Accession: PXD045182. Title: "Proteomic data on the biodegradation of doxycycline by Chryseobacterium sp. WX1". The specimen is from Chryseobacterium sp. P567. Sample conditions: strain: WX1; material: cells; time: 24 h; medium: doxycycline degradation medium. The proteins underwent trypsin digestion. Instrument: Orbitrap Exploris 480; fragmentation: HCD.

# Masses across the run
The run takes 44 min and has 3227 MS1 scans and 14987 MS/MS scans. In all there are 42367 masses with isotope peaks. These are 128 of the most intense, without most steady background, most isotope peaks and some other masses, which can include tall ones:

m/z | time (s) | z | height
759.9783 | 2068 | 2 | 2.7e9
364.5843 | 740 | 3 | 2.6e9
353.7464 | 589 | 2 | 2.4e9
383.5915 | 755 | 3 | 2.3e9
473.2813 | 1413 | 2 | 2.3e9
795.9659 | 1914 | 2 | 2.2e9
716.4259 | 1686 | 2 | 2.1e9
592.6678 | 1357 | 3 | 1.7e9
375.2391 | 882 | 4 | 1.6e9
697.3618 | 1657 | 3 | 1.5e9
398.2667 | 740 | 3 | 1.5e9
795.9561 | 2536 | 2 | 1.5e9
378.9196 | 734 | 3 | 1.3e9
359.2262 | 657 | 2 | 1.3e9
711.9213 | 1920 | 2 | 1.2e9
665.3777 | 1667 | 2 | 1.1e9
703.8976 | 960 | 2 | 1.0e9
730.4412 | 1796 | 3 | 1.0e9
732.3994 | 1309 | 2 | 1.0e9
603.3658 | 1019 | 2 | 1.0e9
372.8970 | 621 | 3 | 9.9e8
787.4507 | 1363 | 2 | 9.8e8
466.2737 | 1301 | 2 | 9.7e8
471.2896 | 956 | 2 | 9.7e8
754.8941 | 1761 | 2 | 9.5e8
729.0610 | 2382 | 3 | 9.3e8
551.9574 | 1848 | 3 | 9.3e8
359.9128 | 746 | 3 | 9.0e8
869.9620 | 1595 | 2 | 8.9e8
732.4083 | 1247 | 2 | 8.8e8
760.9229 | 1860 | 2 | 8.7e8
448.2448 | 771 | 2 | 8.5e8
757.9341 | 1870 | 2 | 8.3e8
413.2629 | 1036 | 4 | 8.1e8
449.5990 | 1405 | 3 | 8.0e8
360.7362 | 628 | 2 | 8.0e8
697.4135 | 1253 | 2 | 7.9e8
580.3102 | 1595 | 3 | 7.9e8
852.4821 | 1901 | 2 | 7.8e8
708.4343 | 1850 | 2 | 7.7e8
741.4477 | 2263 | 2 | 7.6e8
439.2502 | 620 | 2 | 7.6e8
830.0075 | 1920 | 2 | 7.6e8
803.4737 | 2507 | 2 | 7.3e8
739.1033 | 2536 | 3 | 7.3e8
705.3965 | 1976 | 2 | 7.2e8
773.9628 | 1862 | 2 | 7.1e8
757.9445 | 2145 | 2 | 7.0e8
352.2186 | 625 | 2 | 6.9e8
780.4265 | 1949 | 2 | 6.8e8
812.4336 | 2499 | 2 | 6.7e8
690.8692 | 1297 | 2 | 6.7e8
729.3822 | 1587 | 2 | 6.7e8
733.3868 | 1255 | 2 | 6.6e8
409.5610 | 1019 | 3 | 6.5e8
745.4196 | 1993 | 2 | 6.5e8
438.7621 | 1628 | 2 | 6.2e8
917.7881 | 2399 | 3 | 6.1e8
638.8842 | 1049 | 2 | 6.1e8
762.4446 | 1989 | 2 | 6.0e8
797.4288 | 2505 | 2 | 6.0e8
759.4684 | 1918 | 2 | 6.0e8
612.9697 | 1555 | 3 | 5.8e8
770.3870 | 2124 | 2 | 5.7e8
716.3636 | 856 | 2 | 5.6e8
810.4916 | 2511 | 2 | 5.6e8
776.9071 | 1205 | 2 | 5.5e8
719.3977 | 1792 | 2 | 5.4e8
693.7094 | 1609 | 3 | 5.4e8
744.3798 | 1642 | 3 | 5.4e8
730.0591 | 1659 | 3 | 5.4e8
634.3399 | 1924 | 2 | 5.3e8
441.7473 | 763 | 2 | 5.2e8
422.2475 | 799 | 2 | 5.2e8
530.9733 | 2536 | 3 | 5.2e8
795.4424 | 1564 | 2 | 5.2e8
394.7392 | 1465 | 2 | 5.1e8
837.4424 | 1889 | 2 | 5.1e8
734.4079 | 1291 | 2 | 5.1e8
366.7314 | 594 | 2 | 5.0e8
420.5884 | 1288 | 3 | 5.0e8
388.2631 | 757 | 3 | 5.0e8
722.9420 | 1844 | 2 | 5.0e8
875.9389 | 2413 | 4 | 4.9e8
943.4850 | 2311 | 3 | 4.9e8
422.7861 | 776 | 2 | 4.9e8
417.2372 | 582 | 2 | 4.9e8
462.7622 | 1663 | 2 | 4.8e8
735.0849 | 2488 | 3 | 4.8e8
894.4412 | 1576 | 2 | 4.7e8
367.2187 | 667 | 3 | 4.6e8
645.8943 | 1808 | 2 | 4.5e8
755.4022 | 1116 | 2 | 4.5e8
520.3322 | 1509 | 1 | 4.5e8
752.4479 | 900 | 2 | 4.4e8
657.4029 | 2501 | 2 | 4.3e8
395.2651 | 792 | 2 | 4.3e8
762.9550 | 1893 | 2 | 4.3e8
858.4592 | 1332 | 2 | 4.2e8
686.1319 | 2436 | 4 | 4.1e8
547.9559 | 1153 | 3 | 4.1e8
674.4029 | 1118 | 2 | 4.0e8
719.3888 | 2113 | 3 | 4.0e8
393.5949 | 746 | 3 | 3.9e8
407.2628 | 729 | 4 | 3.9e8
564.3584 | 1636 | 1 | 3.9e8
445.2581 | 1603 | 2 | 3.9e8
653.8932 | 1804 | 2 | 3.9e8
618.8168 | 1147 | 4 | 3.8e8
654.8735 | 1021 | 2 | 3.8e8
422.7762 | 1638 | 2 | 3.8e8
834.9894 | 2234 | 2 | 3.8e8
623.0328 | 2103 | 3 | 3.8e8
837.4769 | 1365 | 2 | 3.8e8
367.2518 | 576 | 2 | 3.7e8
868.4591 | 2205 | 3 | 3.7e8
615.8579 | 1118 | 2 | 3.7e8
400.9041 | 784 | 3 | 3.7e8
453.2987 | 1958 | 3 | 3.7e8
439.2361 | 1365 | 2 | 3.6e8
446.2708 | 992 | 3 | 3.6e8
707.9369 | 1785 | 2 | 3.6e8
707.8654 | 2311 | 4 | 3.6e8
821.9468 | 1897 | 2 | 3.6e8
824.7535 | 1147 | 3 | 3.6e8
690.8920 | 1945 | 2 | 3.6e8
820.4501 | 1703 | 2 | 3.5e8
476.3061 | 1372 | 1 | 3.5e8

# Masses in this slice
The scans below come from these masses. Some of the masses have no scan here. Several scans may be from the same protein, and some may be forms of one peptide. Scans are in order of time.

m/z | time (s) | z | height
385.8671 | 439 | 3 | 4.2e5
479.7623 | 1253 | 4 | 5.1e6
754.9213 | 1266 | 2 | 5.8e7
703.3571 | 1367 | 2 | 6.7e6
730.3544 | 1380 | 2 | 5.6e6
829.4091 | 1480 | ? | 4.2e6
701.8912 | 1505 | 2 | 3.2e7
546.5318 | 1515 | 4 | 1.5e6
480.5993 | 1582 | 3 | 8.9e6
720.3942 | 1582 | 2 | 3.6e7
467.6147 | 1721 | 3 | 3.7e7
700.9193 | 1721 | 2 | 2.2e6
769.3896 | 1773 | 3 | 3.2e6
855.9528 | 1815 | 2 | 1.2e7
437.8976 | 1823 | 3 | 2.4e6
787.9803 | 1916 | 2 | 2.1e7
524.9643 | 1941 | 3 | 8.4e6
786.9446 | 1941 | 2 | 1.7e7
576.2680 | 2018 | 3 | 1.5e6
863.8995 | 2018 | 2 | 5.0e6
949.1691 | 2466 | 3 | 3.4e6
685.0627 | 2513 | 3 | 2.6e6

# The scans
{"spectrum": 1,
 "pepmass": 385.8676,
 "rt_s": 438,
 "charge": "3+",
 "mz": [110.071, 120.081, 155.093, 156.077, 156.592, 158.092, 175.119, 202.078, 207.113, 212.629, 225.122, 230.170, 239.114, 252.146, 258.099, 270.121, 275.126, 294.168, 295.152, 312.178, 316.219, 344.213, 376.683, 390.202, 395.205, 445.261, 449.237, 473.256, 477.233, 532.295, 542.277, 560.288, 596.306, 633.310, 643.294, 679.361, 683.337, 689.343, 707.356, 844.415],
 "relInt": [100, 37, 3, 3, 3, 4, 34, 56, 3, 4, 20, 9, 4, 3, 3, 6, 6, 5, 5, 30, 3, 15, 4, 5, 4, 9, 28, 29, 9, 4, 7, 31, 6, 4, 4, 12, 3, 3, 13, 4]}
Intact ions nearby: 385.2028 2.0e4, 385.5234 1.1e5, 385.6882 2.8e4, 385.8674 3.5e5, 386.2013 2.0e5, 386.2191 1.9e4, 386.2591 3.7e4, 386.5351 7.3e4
Peak identities: 110.071 H immonium; 120.081 F immonium; 175.119 y1+; 560.288 b3+; 312.178 y2+; 473.256 b2+; 449.237 y3+; 225.122 y3++; 344.213 b1+; 707.356 b4+; 679.361 a4+; 445.261 a2+; 230.170 intact tag; 542.277 b3-H2O+; 596.306 y4+; 275.126 internal HH; 295.152 y2-NH3+; 294.168 y2-H2O+; 532.295 a3+; 158.092 y1-NH3+; 844.415 b5+; 316.219 a1+; 683.337 y5+; 689.343 b4-H2O+; 156.592 y2++
Match: [TMT6plex]-NESFHHR [confident]

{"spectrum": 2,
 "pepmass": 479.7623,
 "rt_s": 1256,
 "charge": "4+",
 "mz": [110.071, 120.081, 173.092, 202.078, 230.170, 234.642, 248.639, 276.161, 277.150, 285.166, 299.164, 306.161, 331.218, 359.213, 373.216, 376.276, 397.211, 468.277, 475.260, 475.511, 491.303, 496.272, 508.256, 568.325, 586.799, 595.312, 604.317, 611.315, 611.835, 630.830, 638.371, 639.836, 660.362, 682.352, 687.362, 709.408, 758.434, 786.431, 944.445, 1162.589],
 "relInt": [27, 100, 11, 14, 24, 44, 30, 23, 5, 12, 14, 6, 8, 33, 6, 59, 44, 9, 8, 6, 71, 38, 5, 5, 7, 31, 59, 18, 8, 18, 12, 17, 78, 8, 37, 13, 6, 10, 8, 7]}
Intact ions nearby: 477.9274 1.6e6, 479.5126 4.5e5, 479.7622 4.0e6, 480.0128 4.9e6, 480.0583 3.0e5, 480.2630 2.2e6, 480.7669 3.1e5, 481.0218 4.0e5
Peak identities: 120.081 F immonium; 660.362 y9++; 491.303 y2+; 604.317 b8++; 376.276 y1+; 496.272 b2+; 359.213 b1+; 595.312 b8-H2O++; 248.639 b2++; 110.071 H immonium; 230.170 intact tag; 630.830 b9-H2O++; 611.315 internal PIRED; 639.836 b9++; 299.164 b3++; 709.408 y4+; 638.371 y3+; 468.277 a2+; 611.835 y8++; 682.352 internal PIREDA; 475.260 precursor-H2O++++; 331.218 a1+; 475.511 precursor-H2O++++ iso1
Match: [TMT6plex]-EHTPIREDAFDK[TMT6plex] [confident]

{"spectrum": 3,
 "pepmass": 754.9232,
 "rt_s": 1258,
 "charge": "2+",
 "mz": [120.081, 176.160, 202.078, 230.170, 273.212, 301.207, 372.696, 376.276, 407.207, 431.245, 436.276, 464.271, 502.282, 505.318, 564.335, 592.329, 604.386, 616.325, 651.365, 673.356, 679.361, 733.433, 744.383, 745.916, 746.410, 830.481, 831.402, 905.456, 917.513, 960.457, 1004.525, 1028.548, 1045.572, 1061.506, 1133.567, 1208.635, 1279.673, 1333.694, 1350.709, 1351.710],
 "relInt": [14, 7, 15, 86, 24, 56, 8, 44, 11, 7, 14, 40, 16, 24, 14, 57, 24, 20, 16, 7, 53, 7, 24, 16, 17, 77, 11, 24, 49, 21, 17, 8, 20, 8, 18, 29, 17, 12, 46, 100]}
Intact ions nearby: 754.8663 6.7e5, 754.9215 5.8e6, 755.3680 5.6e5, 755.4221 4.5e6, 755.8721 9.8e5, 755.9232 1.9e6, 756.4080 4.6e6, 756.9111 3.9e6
Peak identities: 230.170 intact tag; 830.481 y5+; 592.329 b3+; 301.207 b1+; 679.361 b4+; 917.513 y6+; 376.276 y1+; 464.271 b2+; 1208.635 y8+; 505.318 y2+; 905.456 b6+; 604.386 y3+; 273.212 a1+; 1045.572 y7+; 1133.567 b8+; 746.410 precursor-NH3++; 1004.525 b7+; 651.365 a4+; 745.916 precursor-H2O++; 564.335 a3+; 436.276 a2+; 1028.548 y7-NH3+; 733.433 y4+
Match: [TMT6plex]-AYQSPEVEK[TMT6plex] [confident]

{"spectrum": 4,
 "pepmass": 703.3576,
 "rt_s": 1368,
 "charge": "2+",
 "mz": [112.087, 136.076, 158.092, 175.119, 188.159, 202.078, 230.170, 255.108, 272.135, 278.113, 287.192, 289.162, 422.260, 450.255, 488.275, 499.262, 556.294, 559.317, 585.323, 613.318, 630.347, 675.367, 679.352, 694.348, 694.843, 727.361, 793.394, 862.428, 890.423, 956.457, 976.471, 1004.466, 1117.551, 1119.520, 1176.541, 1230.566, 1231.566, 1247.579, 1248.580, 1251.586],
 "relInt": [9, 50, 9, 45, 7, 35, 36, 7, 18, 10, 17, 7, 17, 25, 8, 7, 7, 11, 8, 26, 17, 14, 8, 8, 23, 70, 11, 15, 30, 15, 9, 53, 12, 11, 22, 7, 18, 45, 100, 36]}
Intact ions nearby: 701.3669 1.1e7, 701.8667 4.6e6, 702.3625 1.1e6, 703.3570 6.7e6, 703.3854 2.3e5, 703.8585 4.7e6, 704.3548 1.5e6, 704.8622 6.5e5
Peak identities: 727.361 b4+; 1004.466 b6+; 136.076 Y immonium; 175.119 y1+; 230.170 intact tag; 890.423 b5+; 613.318 b3+; 450.255 b2+; 694.843 precursor-NH3++; 272.135 y2-NH3+; 422.260 a2+; 287.192 b1+; 956.457 y7+; 862.428 a5+; 1117.551 b7+; 793.394 y6+; 1119.520 y8+; 278.113 internal YN; 976.471 a6+; 158.092 y1-NH3+; 112.087 R-NH3 immonium; 679.352 y5+; 585.323 a3+; 694.348 precursor-H2O++; 499.262 y4-NH3+; 289.162 y2+
Match: [TMT6plex]-GYYNYNLNR [confident]

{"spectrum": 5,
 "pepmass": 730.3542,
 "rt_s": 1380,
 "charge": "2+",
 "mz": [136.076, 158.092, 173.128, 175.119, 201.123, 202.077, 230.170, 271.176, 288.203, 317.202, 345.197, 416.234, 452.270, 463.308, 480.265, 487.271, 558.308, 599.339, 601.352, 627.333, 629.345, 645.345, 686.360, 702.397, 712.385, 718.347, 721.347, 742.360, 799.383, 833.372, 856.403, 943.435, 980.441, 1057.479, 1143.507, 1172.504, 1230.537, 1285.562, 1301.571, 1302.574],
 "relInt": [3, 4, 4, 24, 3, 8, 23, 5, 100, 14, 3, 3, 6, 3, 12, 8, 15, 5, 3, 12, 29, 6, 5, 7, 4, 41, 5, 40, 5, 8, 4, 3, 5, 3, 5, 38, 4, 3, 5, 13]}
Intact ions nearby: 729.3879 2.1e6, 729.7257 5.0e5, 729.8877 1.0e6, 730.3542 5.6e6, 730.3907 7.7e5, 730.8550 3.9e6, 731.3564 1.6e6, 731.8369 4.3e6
Peak identities: 288.203 y2+; 718.347 y7+; 742.360 b4+; 1172.504 b9+; 175.119 y1+; 230.170 intact tag; 317.202 b1+; 480.265 b2+; 627.333 b3+; 833.372 y8+; 452.270 a2+; 271.176 y2-NH3+; 980.441 y9+; 1143.507 y10+; 599.339 a3+; 721.347 precursor-H2O++; 799.383 b5+; 158.092 y1-NH3+; 856.403 b6+; 136.076 Y immonium; 1057.479 b8+; 943.435 b7+
Match: [TMT6plex]-SYFN[Deamidated]GGSNDIR [confident]

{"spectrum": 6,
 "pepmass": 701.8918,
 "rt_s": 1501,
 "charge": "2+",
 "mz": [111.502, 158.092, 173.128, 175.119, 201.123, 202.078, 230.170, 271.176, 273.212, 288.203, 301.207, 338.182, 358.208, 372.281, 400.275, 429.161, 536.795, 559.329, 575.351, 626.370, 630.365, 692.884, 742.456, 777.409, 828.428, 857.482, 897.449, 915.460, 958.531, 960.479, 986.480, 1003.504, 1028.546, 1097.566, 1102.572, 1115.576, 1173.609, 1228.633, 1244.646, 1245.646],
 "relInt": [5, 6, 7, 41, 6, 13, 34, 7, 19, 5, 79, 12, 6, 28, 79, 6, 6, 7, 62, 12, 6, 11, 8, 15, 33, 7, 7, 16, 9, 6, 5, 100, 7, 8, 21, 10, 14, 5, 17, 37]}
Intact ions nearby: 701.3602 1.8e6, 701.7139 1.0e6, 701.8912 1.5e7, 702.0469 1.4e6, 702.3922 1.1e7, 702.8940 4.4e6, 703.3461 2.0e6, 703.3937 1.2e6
Peak identities: 1003.504 y9+; 400.275 b2+; 301.207 b1+; 575.351 y5+; 175.119 y1+; 230.170 intact tag; 828.428 b6+; 372.281 a2+; 1102.572 y10+; 273.212 a1+; 915.460 b7+; 777.409 y7+; 626.370 b4+; 692.884 precursor-H2O++; 1115.576 b9+; 1097.566 b9-H2O+; 1028.546 b8+; 271.176 y2-NH3+; 173.128 internal SL-CO; 897.449 b7-H2O+; 158.092 y1-NH3+; 429.161 internal PESD; 201.123 internal SL; 358.208 y3-NH3+; 986.480 y9-NH3+; 288.203 y2+
Match: [TMT6plex]-AVPESDSLSIR [confident]

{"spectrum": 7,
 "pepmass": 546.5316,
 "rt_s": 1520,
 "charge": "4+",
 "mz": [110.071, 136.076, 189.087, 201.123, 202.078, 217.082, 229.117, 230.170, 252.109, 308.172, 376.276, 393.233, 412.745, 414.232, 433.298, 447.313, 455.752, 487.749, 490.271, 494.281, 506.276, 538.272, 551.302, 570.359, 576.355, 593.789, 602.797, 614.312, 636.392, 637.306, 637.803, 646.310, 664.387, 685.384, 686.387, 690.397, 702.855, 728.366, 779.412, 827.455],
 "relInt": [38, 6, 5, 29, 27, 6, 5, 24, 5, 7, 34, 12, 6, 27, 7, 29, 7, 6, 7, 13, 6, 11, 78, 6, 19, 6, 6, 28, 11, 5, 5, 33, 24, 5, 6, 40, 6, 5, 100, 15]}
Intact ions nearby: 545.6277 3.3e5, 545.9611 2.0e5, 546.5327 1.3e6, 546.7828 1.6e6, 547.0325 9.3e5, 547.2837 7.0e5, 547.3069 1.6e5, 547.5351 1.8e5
Peak identities: 779.412 b5+; 551.302 b3+; 690.397 y4+; 110.071 H immonium; 376.276 y1+; 646.310 y9++; 447.313 y2+; 201.123 internal IS; 614.312 y9-CH4SO++; 414.232 y5++; 664.387 b4+; 230.170 intact tag; 576.355 y3+; 827.455 y5+; 494.281 b2+; 393.233 b1+; 538.272 y7++; 636.392 a4+; 455.752 y6-CH4SO++; 506.276 y7-CH4SO++; 217.082 internal SE; 136.076 Y immonium; 487.749 y6++; 602.797 y8++; 593.789 y8-H2O++; 702.855 y10++; 637.803 y9-NH3++; 637.306 y9-H2O++; 189.087 internal SE-CO; 252.109 internal HN; 229.117 internal ID
Match: [TMT6plex]-YTGIDISETM[Oxidation]HNEAK[TMT6plex] [confident]

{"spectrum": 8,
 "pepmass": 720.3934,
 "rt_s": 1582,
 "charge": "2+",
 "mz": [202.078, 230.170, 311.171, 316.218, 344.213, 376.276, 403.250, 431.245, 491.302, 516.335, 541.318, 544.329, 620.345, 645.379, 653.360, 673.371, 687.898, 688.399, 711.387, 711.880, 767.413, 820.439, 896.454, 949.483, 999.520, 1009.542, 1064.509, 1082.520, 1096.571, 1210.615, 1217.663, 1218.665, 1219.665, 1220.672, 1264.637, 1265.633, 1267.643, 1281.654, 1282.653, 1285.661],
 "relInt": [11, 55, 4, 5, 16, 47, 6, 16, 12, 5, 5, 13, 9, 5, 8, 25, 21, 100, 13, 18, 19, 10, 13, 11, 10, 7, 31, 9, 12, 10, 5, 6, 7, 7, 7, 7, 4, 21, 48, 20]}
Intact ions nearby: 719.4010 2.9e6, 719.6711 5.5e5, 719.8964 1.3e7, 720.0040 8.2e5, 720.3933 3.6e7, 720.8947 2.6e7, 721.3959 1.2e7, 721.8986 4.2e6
Peak identities: 230.170 intact tag; 376.276 y1+; 1064.509 b7+; 673.371 b4+; 767.413 y4+; 711.880 precursor-NH3++; 344.213 b1+; 431.245 b2+; 896.454 y5+; 544.329 b3+; 711.387 precursor-H2O++; 491.302 y2+; 1096.571 y7+; 949.483 b6+; 820.439 b5+; 620.345 y3+; 1009.542 y6+; 403.250 a2+; 316.218 a1+; 645.379 a4+; 516.335 a3+
Match: [TMT6plex]-NSLEFEDK[TMT6plex] [confident]

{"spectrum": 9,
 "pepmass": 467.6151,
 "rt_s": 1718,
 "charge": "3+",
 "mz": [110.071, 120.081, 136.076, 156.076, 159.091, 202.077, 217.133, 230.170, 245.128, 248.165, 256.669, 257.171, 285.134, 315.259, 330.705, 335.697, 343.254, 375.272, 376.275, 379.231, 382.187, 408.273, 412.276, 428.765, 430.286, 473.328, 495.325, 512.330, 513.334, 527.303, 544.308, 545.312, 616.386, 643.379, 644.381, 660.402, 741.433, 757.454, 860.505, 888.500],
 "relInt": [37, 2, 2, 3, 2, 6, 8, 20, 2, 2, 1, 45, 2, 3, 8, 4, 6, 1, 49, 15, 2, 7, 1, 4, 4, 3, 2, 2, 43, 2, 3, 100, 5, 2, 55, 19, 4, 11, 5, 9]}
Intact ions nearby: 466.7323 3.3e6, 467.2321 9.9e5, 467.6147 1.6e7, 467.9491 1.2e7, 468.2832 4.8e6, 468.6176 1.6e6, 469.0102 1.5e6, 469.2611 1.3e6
Peak identities: 545.312 b3+; 644.381 b4+; 376.275 y1+; 257.171 y2++; 513.334 y2+; 110.071 H immonium; 230.170 intact tag; 660.402 y3+; 379.231 y4++; 757.454 y4+; 888.500 b6+; 330.705 y3++; 217.133 internal PF-CO; 343.254 b1+; 616.386 a4+; 860.505 a6+; 428.765 y5++; 741.433 b5+; 430.286 b2+; 315.259 a1+; 120.081 F immonium; 245.128 internal PF; 285.134 internal FH; 643.379 y3-NH3+; 382.187 internal PFH; 495.325 y2-H2O+; 527.303 b3-H2O+; 412.276 b2-H2O+
Match: [TMT6plex]-ISDVPFHK[TMT6plex] [confident]

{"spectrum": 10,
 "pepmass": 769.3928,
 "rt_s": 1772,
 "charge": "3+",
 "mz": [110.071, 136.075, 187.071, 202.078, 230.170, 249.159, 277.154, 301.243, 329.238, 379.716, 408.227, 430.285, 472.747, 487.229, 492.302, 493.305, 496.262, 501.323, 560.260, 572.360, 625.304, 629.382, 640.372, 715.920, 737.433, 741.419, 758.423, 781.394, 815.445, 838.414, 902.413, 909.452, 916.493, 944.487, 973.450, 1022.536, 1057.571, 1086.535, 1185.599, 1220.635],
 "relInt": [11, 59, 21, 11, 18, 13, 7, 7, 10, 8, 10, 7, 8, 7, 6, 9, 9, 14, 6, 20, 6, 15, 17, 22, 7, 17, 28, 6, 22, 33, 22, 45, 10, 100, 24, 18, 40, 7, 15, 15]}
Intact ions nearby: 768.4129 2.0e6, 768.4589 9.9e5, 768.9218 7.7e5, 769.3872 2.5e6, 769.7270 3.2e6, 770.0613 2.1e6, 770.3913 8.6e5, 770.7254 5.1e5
Peak identities: 944.487 b8+; 136.075 Y immonium; 909.452 y9-CH4SO+; 1057.571 b9+; 838.414 y8-CH4SO+; 758.423 b6+; 973.450 y9+; 815.445 b7+; 902.413 y8+; 187.071 internal GE; 572.360 b4+; 230.170 intact tag; 1022.536 y10-CH4SO+; 629.382 b5+; 1185.599 y11-CH4SO+; 1220.635 b10+; 501.323 b3+; 249.159 internal IY-CO; 110.071 H immonium; 916.493 a8+; 496.262 y4-CH4SO+; 430.285 b2+; 1086.535 y10+; 277.154 internal IY; 487.229 y9++; 560.260 y4+; 781.394 y7-CH4SO+; 625.304 y11++
Match: [TMT6plex]-SIAAGEGEIYIAGGVEHM[Oxidation]TR [confident]

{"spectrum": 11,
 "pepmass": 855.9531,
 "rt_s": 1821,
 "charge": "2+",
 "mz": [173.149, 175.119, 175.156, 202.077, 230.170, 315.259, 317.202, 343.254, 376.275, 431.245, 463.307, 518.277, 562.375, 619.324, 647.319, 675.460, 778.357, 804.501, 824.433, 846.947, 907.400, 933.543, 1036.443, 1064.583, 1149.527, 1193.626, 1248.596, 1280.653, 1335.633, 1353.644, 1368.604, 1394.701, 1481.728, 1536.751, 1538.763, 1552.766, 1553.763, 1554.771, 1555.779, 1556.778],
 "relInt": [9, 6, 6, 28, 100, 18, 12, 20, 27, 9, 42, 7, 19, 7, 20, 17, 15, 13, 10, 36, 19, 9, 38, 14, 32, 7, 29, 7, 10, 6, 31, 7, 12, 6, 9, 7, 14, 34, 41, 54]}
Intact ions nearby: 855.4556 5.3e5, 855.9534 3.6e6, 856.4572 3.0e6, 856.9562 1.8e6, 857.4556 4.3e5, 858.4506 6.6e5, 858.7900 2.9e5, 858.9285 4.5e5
Peak identities: 230.170 intact tag; 463.307 y2+; 1036.443 b7+; 846.947 precursor-H2O++; 1149.527 b8+; 1248.596 b9+; 376.275 y1+; 647.319 b4+; 907.400 b6+; 562.375 y3+; 675.460 y4+; 778.357 b5+; 1064.583 y7+; 804.501 y5+; 317.202 b1+; 1335.633 b10+; 933.543 y6+; 431.245 b2+; 1394.701 y10+; 1280.653 y9+; 518.277 b3+; 1193.626 y8+; 619.324 a4+
Match: [TMT6plex]-SNSEMEELVSK[TMT6plex] [confident]

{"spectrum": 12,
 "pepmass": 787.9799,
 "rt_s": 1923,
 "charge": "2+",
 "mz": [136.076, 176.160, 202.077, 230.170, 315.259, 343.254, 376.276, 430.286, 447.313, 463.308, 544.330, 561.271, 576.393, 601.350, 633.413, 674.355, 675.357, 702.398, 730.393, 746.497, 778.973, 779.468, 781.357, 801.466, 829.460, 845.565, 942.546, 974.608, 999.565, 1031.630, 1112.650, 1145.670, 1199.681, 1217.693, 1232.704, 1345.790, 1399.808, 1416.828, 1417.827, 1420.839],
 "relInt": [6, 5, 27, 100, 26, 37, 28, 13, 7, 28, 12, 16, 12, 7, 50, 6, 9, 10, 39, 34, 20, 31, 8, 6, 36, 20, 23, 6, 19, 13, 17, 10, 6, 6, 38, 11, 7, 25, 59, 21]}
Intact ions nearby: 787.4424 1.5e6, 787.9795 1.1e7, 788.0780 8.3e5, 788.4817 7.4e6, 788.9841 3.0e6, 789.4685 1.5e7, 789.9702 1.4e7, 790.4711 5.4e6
Peak identities: 230.170 intact tag; 633.413 y4+; 730.393 b5+; 1232.704 y10+; 343.254 b1+; 829.460 b6+; 746.497 y5+; 779.468 precursor-NH3++; 376.276 y1+; 463.308 y2+; 315.259 a1+; 942.546 b7+; 778.973 precursor-H2O++; 845.565 y6+; 999.565 b8+; 1112.650 b9+; 430.286 b2+; 1031.630 y8+; 544.330 b3+; 576.393 y3+; 1145.670 y9+; 702.398 a5+; 601.350 b4+; 801.466 a6+; 1199.681 b10+; 974.608 y7+
Match: [TMT6plex]-ISNGEVIGLSK[TMT6plex] [confident]

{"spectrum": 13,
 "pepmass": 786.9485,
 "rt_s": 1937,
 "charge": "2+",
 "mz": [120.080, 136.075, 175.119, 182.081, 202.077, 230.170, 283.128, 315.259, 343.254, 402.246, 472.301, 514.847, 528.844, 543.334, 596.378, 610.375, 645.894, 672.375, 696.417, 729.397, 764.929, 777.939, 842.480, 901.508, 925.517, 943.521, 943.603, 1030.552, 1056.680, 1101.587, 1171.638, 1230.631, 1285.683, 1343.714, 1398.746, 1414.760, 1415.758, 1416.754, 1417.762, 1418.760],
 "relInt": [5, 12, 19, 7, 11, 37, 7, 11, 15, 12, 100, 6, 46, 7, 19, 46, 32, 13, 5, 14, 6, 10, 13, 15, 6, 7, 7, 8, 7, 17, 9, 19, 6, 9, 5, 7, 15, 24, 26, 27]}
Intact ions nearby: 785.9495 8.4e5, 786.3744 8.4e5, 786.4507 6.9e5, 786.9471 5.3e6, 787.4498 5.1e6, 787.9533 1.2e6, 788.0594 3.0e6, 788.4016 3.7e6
Peak identities: 472.301 b2+; 230.170 intact tag; 1230.631 y11+; 175.119 y1+; 1101.587 y10+; 343.254 b1+; 901.508 y8+; 729.397 b5+; 842.480 b6+; 672.375 b4+; 402.246 y3+; 315.259 a1+; 777.939 precursor-H2O++; 1171.638 b9+; 1030.552 y9+; 943.521 b7+; 543.334 b3+; 1285.683 b10+; 925.517 b7-H2O+
Match: [TMT6plex]-LEAEGITVENLR [fairly confident]

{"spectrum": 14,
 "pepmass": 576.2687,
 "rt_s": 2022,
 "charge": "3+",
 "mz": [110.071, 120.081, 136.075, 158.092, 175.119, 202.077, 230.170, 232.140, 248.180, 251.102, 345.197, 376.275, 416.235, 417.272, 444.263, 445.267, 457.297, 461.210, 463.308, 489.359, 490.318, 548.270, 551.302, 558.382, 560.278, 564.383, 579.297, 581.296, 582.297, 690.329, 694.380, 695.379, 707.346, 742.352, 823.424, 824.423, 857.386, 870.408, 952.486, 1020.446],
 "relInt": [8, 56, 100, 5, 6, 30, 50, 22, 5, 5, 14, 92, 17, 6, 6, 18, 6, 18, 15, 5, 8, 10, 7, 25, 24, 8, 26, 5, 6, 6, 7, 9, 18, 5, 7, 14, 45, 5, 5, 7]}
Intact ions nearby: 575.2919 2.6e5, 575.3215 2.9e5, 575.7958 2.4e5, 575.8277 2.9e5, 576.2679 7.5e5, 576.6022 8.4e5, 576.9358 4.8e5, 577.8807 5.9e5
Peak identities: 136.075 Y immonium; 120.081 F immonium; 230.170 intact tag; 857.386 b5+; 579.297 b3+; 560.278 y5+; 232.140 y2+; 707.346 y6+; 461.210 y4+; 416.235 b2+; 345.197 b1+; 551.302 a3+; 1020.446 b6+; 175.119 y1+; 870.408 y7+; 158.092 y1-NH3+
Match: [TMT6plex]-DAYYDYFVNDGR [confident]

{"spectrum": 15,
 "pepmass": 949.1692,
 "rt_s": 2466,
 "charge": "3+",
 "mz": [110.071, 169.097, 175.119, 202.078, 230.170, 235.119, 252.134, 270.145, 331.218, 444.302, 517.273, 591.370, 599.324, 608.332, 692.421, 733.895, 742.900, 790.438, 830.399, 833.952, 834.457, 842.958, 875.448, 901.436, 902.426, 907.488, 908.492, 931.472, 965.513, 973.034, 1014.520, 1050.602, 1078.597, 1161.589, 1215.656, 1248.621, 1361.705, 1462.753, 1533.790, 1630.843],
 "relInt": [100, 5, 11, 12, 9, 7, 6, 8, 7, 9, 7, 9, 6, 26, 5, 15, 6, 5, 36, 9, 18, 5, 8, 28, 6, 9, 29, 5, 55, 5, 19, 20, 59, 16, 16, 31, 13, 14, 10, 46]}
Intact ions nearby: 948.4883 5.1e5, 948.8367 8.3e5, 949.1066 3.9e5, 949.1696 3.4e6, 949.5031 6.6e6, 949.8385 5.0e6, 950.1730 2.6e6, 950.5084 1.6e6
Peak identities: 110.071 H immonium; 1078.597 b8+; 965.513 b7+; 1630.843 y15+; 830.399 y7+; 1248.621 y11+; 908.492 b6+; 901.436 y8+; 608.332 b9++; 1050.602 a8+; 1014.520 y9+; 834.457 b14-H2O++ iso1; 1215.656 b9+; 1161.589 y10+; 733.895 b12-H2O++; 1462.753 y13+; 1361.705 y12+; 175.119 y1+; 1533.790 y14+; 833.952 b14-H2O++; 907.488 b15-H2O++; 444.302 b2+; 230.170 intact tag; 591.370 b3+; 270.145 internal PAT; 875.448 y16-H2O++; 235.119 internal HP; 517.273 y4+; 331.218 b1+; 742.900 b12++; 252.134 internal PAT-H2O; 599.324 b9-H2O++; 790.438 b13-H2O++; 169.097 internal PA; 842.958 b14++; 692.421 b4+; 973.034 b16++
Match: [TMT6plex]-TIFTTDGIHPATLSFLAPSENVER [confident]

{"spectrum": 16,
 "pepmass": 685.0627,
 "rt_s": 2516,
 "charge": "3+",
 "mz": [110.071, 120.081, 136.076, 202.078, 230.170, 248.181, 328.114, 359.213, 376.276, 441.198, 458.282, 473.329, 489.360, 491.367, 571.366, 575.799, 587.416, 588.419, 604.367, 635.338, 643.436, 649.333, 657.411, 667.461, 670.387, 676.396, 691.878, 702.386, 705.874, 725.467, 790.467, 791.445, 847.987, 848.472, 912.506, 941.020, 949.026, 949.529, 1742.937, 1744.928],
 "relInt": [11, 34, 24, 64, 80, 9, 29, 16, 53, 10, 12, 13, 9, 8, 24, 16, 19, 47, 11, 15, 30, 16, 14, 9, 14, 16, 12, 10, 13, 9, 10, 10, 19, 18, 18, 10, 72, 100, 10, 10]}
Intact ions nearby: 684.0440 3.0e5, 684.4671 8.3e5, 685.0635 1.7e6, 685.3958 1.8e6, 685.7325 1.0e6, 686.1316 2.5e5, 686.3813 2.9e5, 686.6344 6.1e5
Peak identities: -
Match: none found

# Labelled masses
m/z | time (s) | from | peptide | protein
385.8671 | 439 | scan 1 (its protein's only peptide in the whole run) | [TMT6plex]-NESFHHR | MarR family transcriptional regulator (A0A411DTE2) (rests on one peptide)
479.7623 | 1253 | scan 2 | [TMT6plex]-EHTPIREDAFDK[TMT6plex] | a variant or close relative of folE
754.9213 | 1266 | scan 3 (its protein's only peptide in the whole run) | [TMT6plex]-AYQSPEVEK[TMT6plex] | Lipoprotein (A0A411DKS1) (rests on one peptide)
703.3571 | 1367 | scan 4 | [TMT6plex]-GYYNYNLNR | Outer membrane protein assembly factor (A0A411DTM6)
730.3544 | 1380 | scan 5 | [TMT6plex]-SYFN[Deamidated]GGSNDIR | Outer membrane protein assembly factor (A0A411DTM6)
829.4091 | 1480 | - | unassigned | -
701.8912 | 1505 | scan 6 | [TMT6plex]-AVPESDSLSIR | Sigma-54-dependent Fis family transcriptional regulator (A0A411DR60)
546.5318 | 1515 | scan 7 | [TMT6plex]-YTGIDISETM[Oxidation]HNEAK[TMT6plex] | Class I SAM-dependent methyltransferase (A0A411DLR3)
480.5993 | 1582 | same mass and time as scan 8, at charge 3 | [TMT6plex]-NSLEFEDK[TMT6plex] | Outer membrane protein assembly factor (A0A411DTM6)
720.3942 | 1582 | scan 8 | [TMT6plex]-NSLEFEDK[TMT6plex] | Outer membrane protein assembly factor (A0A411DTM6)
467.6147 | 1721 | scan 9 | [TMT6plex]-ISDVPFHK[TMT6plex] | rlmB
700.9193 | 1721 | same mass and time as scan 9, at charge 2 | [TMT6plex]-ISDVPFHK[TMT6plex] | rlmB
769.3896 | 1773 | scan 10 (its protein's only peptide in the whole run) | [TMT6plex]-SIAAGEGEIYIAGGVEHM[Oxidation]TR | pcaF (rests on one peptide)
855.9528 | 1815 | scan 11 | [TMT6plex]-SNSEMEELVSK[TMT6plex] | Class I SAM-dependent methyltransferase (A0A411DLR3)
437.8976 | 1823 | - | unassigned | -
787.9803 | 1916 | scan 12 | [TMT6plex]-ISNGEVIGLSK[TMT6plex] | folE
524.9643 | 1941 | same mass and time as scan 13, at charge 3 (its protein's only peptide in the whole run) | [TMT6plex]-LEAEGITVENLR | Cysteine methyltransferase (A0A0N0IX49) (rests on one peptide)
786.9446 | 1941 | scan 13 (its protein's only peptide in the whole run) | [TMT6plex]-LEAEGITVENLR | Cysteine methyltransferase (A0A0N0IX49) (rests on one peptide)
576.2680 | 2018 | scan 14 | [TMT6plex]-DAYYDYFVNDGR | Outer membrane protein assembly factor (A0A411DTM6)
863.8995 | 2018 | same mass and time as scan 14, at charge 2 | [TMT6plex]-DAYYDYFVNDGR | Outer membrane protein assembly factor (A0A411DTM6)
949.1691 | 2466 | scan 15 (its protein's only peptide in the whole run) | [TMT6plex]-TIFTTDGIHPATLSFLAPSENVER | M14 family zinc carboxypeptidase (A0AAJ1R423) (rests on one peptide)
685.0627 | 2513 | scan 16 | unassigned | -

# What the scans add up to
- Scans 2 and 12: 2 peptides of GTP cyclohydrolase 1 (folE, A0A0N0IVD2, Chryseobacterium indologenes) or of its close relatives.
- Scans 4, 5, 8 and 14: 4 peptides of Outer membrane protein assembly factor (EU348_22005, A0A411DTM6, Chryseobacterium indologenes). These scans cover residues 45-52, 210-218, 537-548 and 726-736 of its 869 residues.
- Scans 7 and 11: 2 peptides of Class I SAM-dependent methyltransferase (EU348_08905, A0A411DLR3, Chryseobacterium indologenes). These scans cover residues 74-88 and 171-181 of its 216 residues.